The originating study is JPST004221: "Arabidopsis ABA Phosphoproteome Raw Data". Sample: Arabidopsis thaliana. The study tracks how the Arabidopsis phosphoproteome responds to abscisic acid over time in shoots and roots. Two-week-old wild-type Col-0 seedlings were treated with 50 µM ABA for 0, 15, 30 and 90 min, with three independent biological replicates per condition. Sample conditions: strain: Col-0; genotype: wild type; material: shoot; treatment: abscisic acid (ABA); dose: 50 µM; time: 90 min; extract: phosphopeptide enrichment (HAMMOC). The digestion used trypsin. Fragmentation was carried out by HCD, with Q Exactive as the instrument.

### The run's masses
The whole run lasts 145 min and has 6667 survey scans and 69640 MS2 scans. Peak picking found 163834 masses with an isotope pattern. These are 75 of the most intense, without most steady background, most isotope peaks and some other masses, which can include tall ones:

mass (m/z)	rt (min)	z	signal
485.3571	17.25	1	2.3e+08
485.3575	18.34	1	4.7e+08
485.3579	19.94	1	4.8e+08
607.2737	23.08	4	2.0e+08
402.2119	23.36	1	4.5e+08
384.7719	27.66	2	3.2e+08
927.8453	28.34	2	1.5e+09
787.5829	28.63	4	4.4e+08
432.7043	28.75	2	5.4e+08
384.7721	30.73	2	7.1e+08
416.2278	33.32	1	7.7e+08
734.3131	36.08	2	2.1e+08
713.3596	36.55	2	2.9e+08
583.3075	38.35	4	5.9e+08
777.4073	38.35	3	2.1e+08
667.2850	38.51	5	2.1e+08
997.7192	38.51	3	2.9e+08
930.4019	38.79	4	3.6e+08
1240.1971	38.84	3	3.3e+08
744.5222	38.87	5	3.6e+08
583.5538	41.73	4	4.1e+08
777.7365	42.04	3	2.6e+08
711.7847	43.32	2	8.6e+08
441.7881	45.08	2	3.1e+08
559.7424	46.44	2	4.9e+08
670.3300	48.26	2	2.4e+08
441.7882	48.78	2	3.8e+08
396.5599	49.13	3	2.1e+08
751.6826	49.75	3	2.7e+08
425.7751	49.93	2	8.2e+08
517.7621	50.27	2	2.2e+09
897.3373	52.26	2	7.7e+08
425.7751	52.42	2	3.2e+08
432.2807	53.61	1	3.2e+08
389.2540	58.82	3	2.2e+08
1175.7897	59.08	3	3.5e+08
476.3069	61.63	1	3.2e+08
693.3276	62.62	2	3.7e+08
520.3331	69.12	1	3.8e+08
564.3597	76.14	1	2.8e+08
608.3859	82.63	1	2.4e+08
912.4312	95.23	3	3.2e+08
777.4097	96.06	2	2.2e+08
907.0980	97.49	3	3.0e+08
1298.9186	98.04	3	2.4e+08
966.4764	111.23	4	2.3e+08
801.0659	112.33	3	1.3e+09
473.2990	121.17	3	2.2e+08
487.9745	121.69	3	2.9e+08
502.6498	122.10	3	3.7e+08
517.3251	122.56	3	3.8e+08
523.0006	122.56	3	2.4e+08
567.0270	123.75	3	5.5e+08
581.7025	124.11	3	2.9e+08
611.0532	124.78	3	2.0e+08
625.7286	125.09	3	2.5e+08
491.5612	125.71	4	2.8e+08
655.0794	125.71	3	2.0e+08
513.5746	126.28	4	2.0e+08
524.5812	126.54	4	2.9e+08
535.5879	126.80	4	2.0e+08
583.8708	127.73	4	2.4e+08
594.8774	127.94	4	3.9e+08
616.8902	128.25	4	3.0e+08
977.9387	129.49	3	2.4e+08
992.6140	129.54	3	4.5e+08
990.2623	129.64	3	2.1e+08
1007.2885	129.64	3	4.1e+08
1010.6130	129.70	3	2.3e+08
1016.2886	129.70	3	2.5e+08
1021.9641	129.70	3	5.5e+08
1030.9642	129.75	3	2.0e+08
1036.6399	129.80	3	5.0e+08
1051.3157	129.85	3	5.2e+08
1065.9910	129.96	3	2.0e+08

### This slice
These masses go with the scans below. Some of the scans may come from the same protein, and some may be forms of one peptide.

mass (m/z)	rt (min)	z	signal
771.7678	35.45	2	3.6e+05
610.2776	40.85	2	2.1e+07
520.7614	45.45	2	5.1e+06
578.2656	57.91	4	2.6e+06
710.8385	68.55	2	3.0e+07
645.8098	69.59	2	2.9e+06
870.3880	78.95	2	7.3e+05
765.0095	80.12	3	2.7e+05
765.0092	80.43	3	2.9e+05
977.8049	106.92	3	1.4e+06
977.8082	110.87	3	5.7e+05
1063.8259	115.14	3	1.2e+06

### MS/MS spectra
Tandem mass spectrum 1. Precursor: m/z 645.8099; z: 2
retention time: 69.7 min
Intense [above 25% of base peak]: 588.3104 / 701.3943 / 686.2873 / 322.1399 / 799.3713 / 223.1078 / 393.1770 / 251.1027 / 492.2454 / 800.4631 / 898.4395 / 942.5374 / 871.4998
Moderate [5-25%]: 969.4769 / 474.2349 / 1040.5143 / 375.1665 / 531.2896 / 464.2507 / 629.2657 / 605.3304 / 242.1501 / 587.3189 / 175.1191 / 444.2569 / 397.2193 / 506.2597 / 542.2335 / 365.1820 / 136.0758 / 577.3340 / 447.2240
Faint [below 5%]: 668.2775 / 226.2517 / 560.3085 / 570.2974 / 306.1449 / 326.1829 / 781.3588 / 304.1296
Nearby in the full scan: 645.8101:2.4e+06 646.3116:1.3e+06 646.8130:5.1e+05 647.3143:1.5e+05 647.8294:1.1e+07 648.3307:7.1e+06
Peak annotations: 175.12 [y(1)], 542.23 [y(4)], 629.27 [y(5)], 686.29 [y(6)], 799.37 [y(7)], 898.44 [y(8)], 969.48 [y(9)], 1040.51 [y(10)], 251.10 [b(2)], 322.14 [b(3)], 393.18 [b(4)], 492.25 [b(5)], 605.33 [b(6)], 444.26 [y(4)-98], 531.29 [y(5)-98], 588.31 [y(6)-98], 668.28 [y(6)-18], 701.39 [y(7)-98], 781.36 [y(7)-18], 800.46 [y(8)-98], 871.50 [y(9)-98], 942.54 [y(10)-98], 304.13 [b(3)-18], 375.17 [b(4)-18], 474.23 [b(5)-18], 587.32 [b(6)-18], 223.11 [a(2)], 365.18 [a(4)], 464.25 [a(5)], 577.33 [a(6)], 242.15 [AAV internal], 306.14 [YAA internal], 136.08 [imm Y]
ID: SYAAVLGSSLS[Phospho]R (75%) or SYAAVLGSS[Phospho]LSR (25%)
Same sequence; the site is what is uncertain.
Source protein: Pumilio homolog 2 (APUM2, Q9ZW06) (or a close relative)

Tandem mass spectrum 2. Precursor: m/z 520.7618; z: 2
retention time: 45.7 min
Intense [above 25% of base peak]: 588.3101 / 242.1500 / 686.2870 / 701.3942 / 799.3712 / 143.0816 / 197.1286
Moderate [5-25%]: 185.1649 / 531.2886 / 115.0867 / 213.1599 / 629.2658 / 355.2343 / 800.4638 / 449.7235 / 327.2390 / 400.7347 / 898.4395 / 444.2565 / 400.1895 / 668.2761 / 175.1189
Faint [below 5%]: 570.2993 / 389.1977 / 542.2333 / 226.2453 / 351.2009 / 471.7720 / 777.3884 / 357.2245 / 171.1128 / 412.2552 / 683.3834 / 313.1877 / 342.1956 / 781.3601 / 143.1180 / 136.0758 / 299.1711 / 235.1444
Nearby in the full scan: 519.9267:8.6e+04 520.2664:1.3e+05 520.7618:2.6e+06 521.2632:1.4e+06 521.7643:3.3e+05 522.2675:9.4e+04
Peak annotations: 175.12 [y(1)], 542.23 [y(4)], 629.27 [y(5)], 686.29 [y(6)], 799.37 [y(7)], 400.19 [y(7)^2], 898.44 [y(8)], 449.72 [y(8)^2], 143.08 [b(2)], 242.15 [b(3)], 355.23 [b(4)], 412.26 [b(5)], 357.22 [y(3)-98], 444.26 [y(4)-98], 531.29 [y(5)-98], 588.31 [y(6)-98], 668.28 [y(6)-18], 701.39 [y(7)-98], 781.36 [y(7)-18], 351.20 [y(7)-98^2], 800.46 [y(8)-98], 400.73 [y(8)-98^2], 115.09 [a(2)], 327.24 [a(4)], 471.77 [parent-98^2], 143.12 [AV-28 internal], 171.11 [AV internal], 185.16 [VL-28 internal], 213.16 [VL internal]
ID: AAVLGSSLS[Phospho]R (80%) or AAVLGSS[Phospho]LSR (15%)
Same sequence; the site is what is uncertain.
Source protein: Pumilio homolog 2 (APUM2, Q9ZW06) (or a close relative)

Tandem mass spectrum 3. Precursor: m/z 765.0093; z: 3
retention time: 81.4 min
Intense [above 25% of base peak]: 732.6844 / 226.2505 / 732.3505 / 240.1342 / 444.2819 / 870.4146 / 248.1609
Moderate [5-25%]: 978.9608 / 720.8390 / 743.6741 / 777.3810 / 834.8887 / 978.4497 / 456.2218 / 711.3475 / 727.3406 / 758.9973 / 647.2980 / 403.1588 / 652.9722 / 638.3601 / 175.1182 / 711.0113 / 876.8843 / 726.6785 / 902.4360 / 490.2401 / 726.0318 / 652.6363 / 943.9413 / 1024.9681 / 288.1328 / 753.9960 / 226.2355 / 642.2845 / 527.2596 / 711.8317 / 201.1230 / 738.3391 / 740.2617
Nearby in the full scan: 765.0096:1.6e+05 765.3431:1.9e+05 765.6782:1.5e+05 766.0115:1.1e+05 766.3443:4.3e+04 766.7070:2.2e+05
Peak annotations: 248.16 [y(2)], 444.28 [y(4)], 638.36 [y(6)], 490.24 [y(9)^2], 647.30 [y(12)^2], 720.84 [y(13)^2], 777.38 [y(14)^2], 834.89 [y(15)^2], 870.41 [y(16)^2], 943.94 [y(17)^2], 240.13 [b(2)], 740.26 [b(6)], 711.83 [y(13)-18^2], 978.45 [y(18)-98^2], 456.22 [b(4)-98], 527.26 [b(5)-98], 642.28 [b(6)-98], 902.44 [b(8)-98], 1024.97 [b(19)-98^2], 732.35 [parent-98^3], 743.67 [parent-64^3], 759.00 [parent-18^3], 201.12 [VT internal], 732.68 [parent-98^3 13C]
ID: [Gln->pyro-Glu]-QKS[Phospho]FADIFQADM[Oxidation]GHGHPVTK (99%)
Source protein: Pumilio homolog 2 (APUM2, Q9ZW06)

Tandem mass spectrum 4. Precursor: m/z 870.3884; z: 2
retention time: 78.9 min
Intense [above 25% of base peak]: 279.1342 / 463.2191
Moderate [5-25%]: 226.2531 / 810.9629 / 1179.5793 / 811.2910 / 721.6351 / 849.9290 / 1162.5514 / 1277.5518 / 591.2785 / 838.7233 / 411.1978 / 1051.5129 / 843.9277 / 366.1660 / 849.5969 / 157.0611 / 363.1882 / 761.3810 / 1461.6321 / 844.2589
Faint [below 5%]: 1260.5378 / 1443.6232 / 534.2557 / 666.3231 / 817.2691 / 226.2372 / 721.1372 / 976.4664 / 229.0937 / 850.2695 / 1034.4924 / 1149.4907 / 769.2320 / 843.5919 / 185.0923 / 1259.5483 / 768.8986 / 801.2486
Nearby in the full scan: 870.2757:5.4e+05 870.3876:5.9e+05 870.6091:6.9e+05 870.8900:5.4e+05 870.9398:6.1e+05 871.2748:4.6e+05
Peak annotations: 279.13 [y(2)], 366.17 [y(3)], 463.22 [y(4)], 534.26 [y(5)], 591.28 [y(6)], 761.38 [y(8)], 976.47 [y(10)], 229.09 [b(2)], 1149.49 [b(11)], 1277.55 [b(13)], 1461.63 [b(15)], 411.20 [b(4)-98], 666.32 [b(7)-98], 1051.51 [b(11)-98], 1179.58 [b(13)-98], 1259.55 [b(13)-18], 1260.54 [b(13)-17], 1443.62 [b(15)-18], 185.09 [PS internal]
ID: NNLS[Phospho]PSASQGIGAPSPY (90%) or NNLSPS[Phospho]ASQGIGAPSPY (5%)
Same sequence; the site is what is uncertain.
Source protein: Pumilio homolog 2 (APUM2, Q9ZW06) (or a close relative)

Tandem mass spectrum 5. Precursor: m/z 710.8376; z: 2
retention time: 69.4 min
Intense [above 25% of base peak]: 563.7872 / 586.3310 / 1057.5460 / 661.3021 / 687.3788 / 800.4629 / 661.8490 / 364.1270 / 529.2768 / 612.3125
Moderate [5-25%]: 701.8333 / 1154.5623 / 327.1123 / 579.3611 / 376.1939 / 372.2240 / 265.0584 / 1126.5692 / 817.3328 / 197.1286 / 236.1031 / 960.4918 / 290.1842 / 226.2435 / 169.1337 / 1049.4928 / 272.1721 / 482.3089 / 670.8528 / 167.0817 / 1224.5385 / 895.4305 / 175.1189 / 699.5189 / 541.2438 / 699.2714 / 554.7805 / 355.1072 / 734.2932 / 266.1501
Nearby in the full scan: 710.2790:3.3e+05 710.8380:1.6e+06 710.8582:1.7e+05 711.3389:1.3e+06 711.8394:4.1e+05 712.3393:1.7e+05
Peak annotations: 175.12 [y(1)], 376.19 [y(4)], 586.33 [y(6)], 687.38 [y(7)], 800.46 [y(8)], 960.49 [y(9)], 1057.55 [y(10)], 529.28 [y(10)^2], 1224.54 [y(11)], 661.30 [y(12)^2], 197.13 [b(2)], 364.13 [b(3)], 734.29 [b(6)], 1126.57 [y(11)-98], 563.79 [y(11)-98^2], 612.31 [y(12)-98^2], 266.15 [b(3)-98], 817.33 [b(7)-18], 169.13 [a(2)], 661.85 [parent-98^2], 701.83 [parent-18^2], 265.06 [PS[Phospho] internal]
ID: VPS[Phospho]PC[Carbamidomethyl]LTPIGSGR (99%)
Source protein: Pumilio homolog 2 (APUM2, Q9ZW06) (or a close relative)

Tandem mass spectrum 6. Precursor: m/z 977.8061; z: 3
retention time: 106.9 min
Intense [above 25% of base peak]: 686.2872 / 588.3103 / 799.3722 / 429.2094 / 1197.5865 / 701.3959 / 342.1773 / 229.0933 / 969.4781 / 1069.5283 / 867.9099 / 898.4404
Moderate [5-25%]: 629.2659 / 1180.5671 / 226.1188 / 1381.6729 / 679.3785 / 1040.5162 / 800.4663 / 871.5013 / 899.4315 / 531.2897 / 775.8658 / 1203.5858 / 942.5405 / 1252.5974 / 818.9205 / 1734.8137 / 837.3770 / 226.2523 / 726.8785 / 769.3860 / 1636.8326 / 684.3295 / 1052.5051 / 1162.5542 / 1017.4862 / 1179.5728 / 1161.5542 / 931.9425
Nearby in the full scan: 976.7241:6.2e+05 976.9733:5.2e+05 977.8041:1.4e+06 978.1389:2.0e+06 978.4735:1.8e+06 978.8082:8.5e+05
Peak annotations: 629.27 [y(5)], 686.29 [y(6)], 799.37 [y(7)], 898.44 [y(8)], 969.48 [y(9)], 1040.52 [y(10)], 1203.59 [y(11)], 775.87 [y(14)^2], 1734.81 [y(16)], 867.91 [y(16)^2], 931.94 [y(18)^2], 229.09 [b(2)], 342.18 [b(3)], 429.21 [b(4)], 684.33 [b(7)], 1069.53 [b(11)], 1197.59 [b(13)], 1381.67 [b(15)], 531.29 [y(5)-98], 588.31 [y(6)-98], 701.40 [y(7)-98], 800.47 [y(8)-98], 871.50 [y(9)-98], 942.54 [y(10)-98], 726.88 [y(14)-98^2], 1636.83 [y(16)-98], 818.92 [y(16)-98^2], 1052.51 [b(11)-17], 1179.57 [b(13)-18], 1180.57 [b(13)-17], 226.12 [GAP internal]
ID: NNLSPSASQGIGAPSPYSYAAVLGSSLS[Phospho]R (50%) or NNLSPSASQGIGAPSPYSYAAVLGSS[Phospho]LSR (30%) or NNLSPSASQGIGAPSPYSYAAVLGS[Phospho]SLSR (15%)
Same sequence; the site is what is uncertain.
Source protein: Pumilio homolog 2 (APUM2, Q9ZW06) (or a close relative)

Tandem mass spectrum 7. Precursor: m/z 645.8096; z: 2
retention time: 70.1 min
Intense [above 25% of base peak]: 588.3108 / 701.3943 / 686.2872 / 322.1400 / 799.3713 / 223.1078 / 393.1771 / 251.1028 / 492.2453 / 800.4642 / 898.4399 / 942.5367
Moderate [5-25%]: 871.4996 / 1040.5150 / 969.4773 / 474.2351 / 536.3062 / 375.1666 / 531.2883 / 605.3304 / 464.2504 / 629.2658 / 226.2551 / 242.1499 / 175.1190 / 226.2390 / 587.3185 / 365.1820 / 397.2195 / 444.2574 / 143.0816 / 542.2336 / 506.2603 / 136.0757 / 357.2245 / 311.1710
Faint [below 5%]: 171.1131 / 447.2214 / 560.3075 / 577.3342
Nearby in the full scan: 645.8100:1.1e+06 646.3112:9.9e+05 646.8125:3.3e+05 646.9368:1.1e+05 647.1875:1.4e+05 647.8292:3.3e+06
Peak annotations: 175.12 [y(1)], 542.23 [y(4)], 629.27 [y(5)], 686.29 [y(6)], 799.37 [y(7)], 898.44 [y(8)], 969.48 [y(9)], 1040.52 [y(10)], 251.10 [b(2)], 322.14 [b(3)], 393.18 [b(4)], 492.25 [b(5)], 605.33 [b(6)], 357.22 [y(3)-98], 444.26 [y(4)-98], 531.29 [y(5)-98], 588.31 [y(6)-98], 701.39 [y(7)-98], 800.46 [y(8)-98], 871.50 [y(9)-98], 942.54 [y(10)-98], 375.17 [b(4)-18], 474.24 [b(5)-18], 587.32 [b(6)-18], 223.11 [a(2)], 365.18 [a(4)], 464.25 [a(5)], 577.33 [a(6)], 143.08 [AA internal], 171.11 [AV internal], 242.15 [AAV internal], 136.08 [imm Y]
ID: SYAAVLGSSLS[Phospho]R (95%) or SYAAVLGSS[Phospho]LSR (5%)
Same sequence; the site is what is uncertain.
Source protein: Pumilio homolog 2 (APUM2, Q9ZW06) (or a close relative)

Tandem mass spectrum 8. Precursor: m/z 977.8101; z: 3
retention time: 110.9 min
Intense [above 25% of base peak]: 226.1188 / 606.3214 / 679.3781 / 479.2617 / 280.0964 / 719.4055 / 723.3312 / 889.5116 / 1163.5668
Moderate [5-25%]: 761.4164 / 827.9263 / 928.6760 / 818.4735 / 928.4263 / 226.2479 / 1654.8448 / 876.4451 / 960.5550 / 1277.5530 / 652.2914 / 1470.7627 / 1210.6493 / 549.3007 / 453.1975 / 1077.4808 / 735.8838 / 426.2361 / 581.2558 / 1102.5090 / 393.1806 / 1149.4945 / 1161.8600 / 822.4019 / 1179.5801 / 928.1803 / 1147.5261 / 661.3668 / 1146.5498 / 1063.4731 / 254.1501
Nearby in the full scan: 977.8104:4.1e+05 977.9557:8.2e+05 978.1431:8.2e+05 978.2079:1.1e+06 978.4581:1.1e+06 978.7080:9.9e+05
Against scan 4, this peptide measures about 1191.65 Da heavier. Shared peaks include scan 4's b(11) and b(13). Moved by the same mass: scan 4's y(2) to 1470.76 (y(14) here), y(4) to 1654.84 (y(16) here).
Peak annotations: 549.30 [y(5)], 606.32 [y(6)], 719.41 [y(7)], 818.47 [y(8)], 889.51 [y(9)], 960.56 [y(10)], 1210.65 [y(12)], 1470.76 [y(14)], 735.88 [y(14)^2], 1654.84 [y(16)], 827.93 [y(16)^2], 1149.49 [b(11)], 1277.55 [b(13)], 1179.58 [b(13)-98], 226.12 [GAP internal], 393.18 [SYAA internal]
ID: NNLS[Phospho]PSASQGIGAPSPYSYAAVLGSSLSR (75%) or NNLSPS[Phospho]ASQGIGAPSPYSYAAVLGSSLSR (5%) or NNLSPSAS[Phospho]QGIGAPSPYSYAAVLGSSLSR (5%)
Same sequence; the site is what is uncertain.
Source protein: Pumilio homolog 2 (APUM2, Q9ZW06) (or a close relative)

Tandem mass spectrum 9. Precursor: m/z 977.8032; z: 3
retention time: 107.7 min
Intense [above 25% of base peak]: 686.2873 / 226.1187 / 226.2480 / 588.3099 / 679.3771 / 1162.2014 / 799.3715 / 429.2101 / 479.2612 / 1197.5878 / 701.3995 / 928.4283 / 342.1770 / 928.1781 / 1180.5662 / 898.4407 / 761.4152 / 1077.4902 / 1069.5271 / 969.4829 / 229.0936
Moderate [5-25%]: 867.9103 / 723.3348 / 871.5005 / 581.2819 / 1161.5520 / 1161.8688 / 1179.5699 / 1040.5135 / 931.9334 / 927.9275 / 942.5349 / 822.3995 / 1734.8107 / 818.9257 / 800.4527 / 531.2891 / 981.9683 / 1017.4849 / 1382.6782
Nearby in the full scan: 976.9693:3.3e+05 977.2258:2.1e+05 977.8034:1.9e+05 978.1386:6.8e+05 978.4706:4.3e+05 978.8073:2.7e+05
Peak annotations: 686.29 [y(6)], 799.37 [y(7)], 898.44 [y(8)], 969.48 [y(9)], 1040.51 [y(10)], 1734.81 [y(16)], 867.91 [y(16)^2], 931.93 [y(18)^2], 229.09 [b(2)], 342.18 [b(3)], 429.21 [b(4)], 1069.53 [b(11)], 1197.59 [b(13)], 531.29 [y(5)-98], 588.31 [y(6)-98], 701.40 [y(7)-98], 871.50 [y(9)-98], 942.53 [y(10)-98], 818.93 [y(16)-98^2], 1179.57 [b(13)-18], 1180.57 [b(13)-17], 226.12 [GAP internal]
ID: NNLSPSASQGIGAPSPYSYAAVLGSSLS[Phospho]R (40%) or NNLSPSASQGIGAPSPYSYAAVLGSS[Phospho]LSR (30%) or NNLSPSASQGIGAPSPYSYAAVLGS[Phospho]SLSR (20%)
Same sequence; the site is what is uncertain.
Source protein: Pumilio homolog 2 (APUM2, Q9ZW06) (or a close relative)

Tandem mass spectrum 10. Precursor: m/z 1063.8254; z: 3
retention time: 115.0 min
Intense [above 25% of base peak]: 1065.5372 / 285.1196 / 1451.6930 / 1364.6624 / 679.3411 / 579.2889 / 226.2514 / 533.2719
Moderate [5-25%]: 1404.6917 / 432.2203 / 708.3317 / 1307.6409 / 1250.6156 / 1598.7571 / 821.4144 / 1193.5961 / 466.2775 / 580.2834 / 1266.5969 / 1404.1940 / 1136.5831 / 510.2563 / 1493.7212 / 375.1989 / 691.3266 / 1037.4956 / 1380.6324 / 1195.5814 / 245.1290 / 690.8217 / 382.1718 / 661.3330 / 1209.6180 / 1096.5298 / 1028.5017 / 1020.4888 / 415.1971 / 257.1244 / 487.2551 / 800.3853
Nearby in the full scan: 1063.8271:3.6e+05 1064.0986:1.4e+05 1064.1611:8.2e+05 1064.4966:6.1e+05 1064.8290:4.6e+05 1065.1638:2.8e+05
Peak annotations: 375.20 [y(4)], 432.22 [y(5)], 579.29 [y(6)], 708.33 [y(7)], 821.41 [y(8)], 1065.54 [y(10)], 533.27 [y(10)^2], 1136.58 [y(11)], 1193.60 [y(12)], 1250.62 [y(13)], 1307.64 [y(14)], 1364.66 [y(15)], 1451.69 [y(16)], 1598.76 [y(17)], 1404.19 [y(31)^2], 415.20 [y(5)-17], 285.12 [b(4)-98], 382.17 [b(5)-98], 679.34 [b(8)-98], 1037.50 [b(12)-98], 1266.60 [b(15)-98], 1380.63 [b(17)-98], 1493.72 [b(18)-98], 245.13 [PF internal], 257.12 [AAGG internal], 487.26 [PFLE internal], 510.26 [PPTVD internal], 1404.69 [y(31)^2 13C]
ID: S[Phospho]GSAPPTVDGSVSAAGGLFSGGGGAPFLEFGGGNK (55%) or SGS[Phospho]APPTVDGSVSAAGGLFSGGGGAPFLEFGGGNK (30%) or SGSAPPTVDGS[Phospho]VSAAGGLFSGGGGAPFLEFGGGNK (10%) or SGSAPPTVDGSVS[Phospho]AAGGLFSGGGGAPFLEFGGGNK (5%)
Same sequence; the site is what is uncertain.
Source protein: Pumilio homolog 2 (APUM2, Q9ZW06)

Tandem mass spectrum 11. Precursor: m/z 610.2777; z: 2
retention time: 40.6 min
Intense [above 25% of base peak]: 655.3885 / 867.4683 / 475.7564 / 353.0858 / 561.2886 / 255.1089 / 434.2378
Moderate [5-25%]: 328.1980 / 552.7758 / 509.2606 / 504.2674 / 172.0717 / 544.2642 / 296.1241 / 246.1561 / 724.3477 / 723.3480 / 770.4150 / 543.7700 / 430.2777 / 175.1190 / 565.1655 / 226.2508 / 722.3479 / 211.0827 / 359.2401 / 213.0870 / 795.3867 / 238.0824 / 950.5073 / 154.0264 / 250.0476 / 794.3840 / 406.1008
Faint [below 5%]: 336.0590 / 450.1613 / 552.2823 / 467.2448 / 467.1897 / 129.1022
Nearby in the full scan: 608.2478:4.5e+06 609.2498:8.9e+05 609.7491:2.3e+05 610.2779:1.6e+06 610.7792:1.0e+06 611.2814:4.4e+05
Peak annotations: 175.12 [y(1)], 246.16 [y(2)], 359.24 [y(3)], 430.28 [y(4)], 655.39 [y(6)], 328.20 [y(6)^2], 770.42 [y(7)], 867.47 [y(8)], 434.24 [y(8)^2], 172.07 [b(2)], 353.09 [b(3)], 565.17 [b(5)], 950.51 [y(9)-98], 475.76 [y(9)-98^2], 504.27 [y(10)-98^2], 255.11 [b(3)-98], 336.06 [b(3)-17], 467.19 [b(5)-98], 561.29 [parent-98^2], 213.09 [PD internal]
ID: NGT[Phospho]PDPQAIAR (99%)
Source protein: Pumilio homolog 2 (APUM2, Q9ZW06) (or a close relative)

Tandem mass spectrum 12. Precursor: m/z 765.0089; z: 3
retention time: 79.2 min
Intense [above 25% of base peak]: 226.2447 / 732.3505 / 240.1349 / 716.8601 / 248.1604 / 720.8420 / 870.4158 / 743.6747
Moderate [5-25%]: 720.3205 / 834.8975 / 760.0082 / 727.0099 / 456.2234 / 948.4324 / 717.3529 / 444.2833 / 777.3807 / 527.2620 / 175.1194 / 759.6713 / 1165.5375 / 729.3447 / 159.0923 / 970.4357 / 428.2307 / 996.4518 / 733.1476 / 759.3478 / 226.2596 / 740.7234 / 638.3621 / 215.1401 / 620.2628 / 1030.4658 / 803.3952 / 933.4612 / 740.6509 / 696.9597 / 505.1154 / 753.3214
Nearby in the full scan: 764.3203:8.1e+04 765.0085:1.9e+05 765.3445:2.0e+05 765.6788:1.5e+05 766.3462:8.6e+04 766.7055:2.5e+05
Same precursor as scan 3, but 2 min earlier. Recurring here: scan 3's b(2), y(2), y(4), y(6), y(13)^2, y(14)^2, y(15)^2 and y(16)^2.
Peak annotations: 248.16 [y(2)], 444.28 [y(4)], 638.36 [y(6)], 1165.54 [y(11)], 720.84 [y(13)^2], 777.38 [y(14)^2], 834.90 [y(15)^2], 870.42 [y(16)^2], 240.13 [b(2)], 456.22 [b(4)-98], 527.26 [b(5)-98], 732.35 [parent-98^3], 743.67 [parent-64^3]
ID: [Gln->pyro-Glu]-QKS[Phospho]FADIFQADM[Oxidation]GHGHPVTK (90%)
Source protein: Pumilio homolog 2 (APUM2, Q9ZW06)

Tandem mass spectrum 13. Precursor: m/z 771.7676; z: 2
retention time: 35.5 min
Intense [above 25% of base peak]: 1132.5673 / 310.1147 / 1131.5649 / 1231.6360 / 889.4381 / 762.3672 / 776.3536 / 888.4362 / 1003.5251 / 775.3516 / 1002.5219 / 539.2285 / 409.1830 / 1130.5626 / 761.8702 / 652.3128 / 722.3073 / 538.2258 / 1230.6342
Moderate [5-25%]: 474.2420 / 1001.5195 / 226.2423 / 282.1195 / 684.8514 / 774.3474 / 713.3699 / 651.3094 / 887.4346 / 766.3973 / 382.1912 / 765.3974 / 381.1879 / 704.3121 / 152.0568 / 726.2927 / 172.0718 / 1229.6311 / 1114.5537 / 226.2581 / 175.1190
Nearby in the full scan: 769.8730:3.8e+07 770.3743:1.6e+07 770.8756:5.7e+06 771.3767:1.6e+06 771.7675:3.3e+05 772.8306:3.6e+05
Peak annotations: 726.29 [y(6)], 172.07 [b(2)]
ID: GNEDS[Phospho]SFGDDYEK (35%) or GNEDSS[Phospho]FGDDYEK (20%) or none of these (45%)
Same sequence; the site is what is uncertain.
Source protein: Pumilio homolog 2 (APUM2, Q9ZW06) (or a close relative), if the peptide is right

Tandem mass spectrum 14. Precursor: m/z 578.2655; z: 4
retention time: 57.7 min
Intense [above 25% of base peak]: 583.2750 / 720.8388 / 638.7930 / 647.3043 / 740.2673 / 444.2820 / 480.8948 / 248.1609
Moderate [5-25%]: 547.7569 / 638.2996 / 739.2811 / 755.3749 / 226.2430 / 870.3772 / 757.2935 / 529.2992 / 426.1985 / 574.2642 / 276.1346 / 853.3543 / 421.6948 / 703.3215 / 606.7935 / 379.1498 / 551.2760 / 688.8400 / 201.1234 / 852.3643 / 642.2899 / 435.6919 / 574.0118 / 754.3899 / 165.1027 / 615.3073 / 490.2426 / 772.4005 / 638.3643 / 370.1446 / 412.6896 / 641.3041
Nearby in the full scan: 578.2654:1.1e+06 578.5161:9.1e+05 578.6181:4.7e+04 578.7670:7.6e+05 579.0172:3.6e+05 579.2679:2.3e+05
Compared with scan 3, the neutral mass is about 17.03 Da heavier. The peaks in common include scan 3's y(2), y(4), y(6), y(9)^2, y(12)^2 and y(13)^2. Moved by the same mass: scan 3's b(6) to 757.29.
Peak annotations: 248.16 [y(2)], 444.28 [y(4)], 638.36 [y(6)], 490.24 [y(9)^2], 547.76 [y(10)^2], 583.28 [y(11)^2], 647.30 [y(12)^2], 720.84 [y(13)^2], 480.89 [y(13)^3], 757.29 [b(6)], 379.15 [b(6)^2], 870.38 [b(7)], 435.69 [b(7)^2], 551.28 [y(11)-64^2], 574.26 [y(11)-18^2], 615.31 [y(12)-64^2], 638.30 [y(12)-18^2], 638.79 [y(12)-17^2], 688.84 [y(13)-64^2], 739.28 [b(6)-18], 740.27 [b(6)-17], 370.14 [b(6)-18^2], 772.40 [b(7)-98], 852.36 [b(7)-18], 853.35 [b(7)-17], 574.01 [parent-17^4], 201.12 [VT internal], 276.13 [FQ internal]
ID: QKS[Phospho]FADIFQADM[Oxidation]GHGHPVTK (90%)
Source protein: Pumilio homolog 2 (APUM2, Q9ZW06)

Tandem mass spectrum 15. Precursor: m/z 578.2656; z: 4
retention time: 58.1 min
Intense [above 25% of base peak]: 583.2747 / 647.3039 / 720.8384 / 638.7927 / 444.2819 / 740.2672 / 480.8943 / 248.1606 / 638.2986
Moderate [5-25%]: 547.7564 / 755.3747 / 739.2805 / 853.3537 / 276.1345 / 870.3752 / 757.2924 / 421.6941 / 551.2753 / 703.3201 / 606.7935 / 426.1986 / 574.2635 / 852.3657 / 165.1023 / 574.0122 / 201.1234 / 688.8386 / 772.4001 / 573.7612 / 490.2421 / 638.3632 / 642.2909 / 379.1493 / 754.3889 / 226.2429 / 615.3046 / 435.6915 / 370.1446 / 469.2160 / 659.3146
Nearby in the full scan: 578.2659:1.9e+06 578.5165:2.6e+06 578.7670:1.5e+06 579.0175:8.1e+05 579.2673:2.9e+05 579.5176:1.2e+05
The same precursor as scan 14 and at about the same time. The peaks in common include that scan's y(4), y(6), y(9)^2, y(10)^2, y(11)^2, y(12)^2, y(13)^2 and y(13)^3.
Peak annotations: 248.16 [y(2)], 444.28 [y(4)], 638.36 [y(6)], 490.24 [y(9)^2], 547.76 [y(10)^2], 583.27 [y(11)^2], 647.30 [y(12)^2], 720.84 [y(13)^2], 480.89 [y(13)^3], 757.29 [b(6)], 379.15 [b(6)^2], 870.38 [b(7)], 435.69 [b(7)^2], 551.28 [y(11)-64^2], 574.26 [y(11)-18^2], 615.30 [y(12)-64^2], 638.30 [y(12)-18^2], 638.79 [y(12)-17^2], 688.84 [y(13)-64^2], 659.31 [b(6)-98], 739.28 [b(6)-18], 740.27 [b(6)-17], 370.14 [b(6)-18^2], 772.40 [b(7)-98], 852.37 [b(7)-18], 853.35 [b(7)-17], 573.76 [parent-18^4], 574.01 [parent-17^4], 201.12 [VT internal], 276.13 [FQ internal]
ID: QKS[Phospho]FADIFQADM[Oxidation]GHGHPVTK (90%)
Source protein: Pumilio homolog 2 (APUM2, Q9ZW06)

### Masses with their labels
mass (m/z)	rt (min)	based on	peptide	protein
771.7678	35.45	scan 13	GNEDS[Phospho]SFGDDYEK (only a guess)	APUM2 (or a close relative), if the peptide is right
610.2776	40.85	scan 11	NGT[Phospho]PDPQAIAR	APUM2 (or a close relative)
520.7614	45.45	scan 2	AAVLGSSLS[Phospho]R (site uncertain)	APUM2 (or a close relative)
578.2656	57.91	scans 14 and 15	QKS[Phospho]FADIFQADM[Oxidation]GHGHPVTK	APUM2
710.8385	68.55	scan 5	VPS[Phospho]PC[Carbamidomethyl]LTPIGSGR	APUM2 (or a close relative)
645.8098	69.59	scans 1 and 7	SYAAVLGSSLS[Phospho]R (site uncertain)	APUM2 (or a close relative)
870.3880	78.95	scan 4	NNLS[Phospho]PSASQGIGAPSPY (site uncertain)	APUM2 (or a close relative)
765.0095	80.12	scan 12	[Gln->pyro-Glu]-QKS[Phospho]FADIFQADM[Oxidation]GHGHPVTK	APUM2
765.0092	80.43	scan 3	[Gln->pyro-Glu]-QKS[Phospho]FADIFQADM[Oxidation]GHGHPVTK	APUM2
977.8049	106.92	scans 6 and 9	NNLSPSASQGIGAPSPYSYAAVLGSSLS[Phospho]R (site uncertain)	APUM2 (or a close relative)
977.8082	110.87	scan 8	NNLS[Phospho]PSASQGIGAPSPYSYAAVLGSSLSR (site uncertain)	APUM2 (or a close relative)
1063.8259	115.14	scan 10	S[Phospho]GSAPPTVDGSVSAAGGLFSGGGGAPFLEFGGGNK (site uncertain)	APUM2

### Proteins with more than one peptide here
- Scans 1, 2, 3, 4, 5, 6, 7, 8, 9, 10, 11, 12, 14 and 15: 8 peptides of Pumilio homolog 2 (APUM2, Q9ZW06). These scans cover residues 53-87, 200-219 and 238-290 of its 972 residues. 6 of the peptides could also come from a close relative. Scan 13 may belong here too.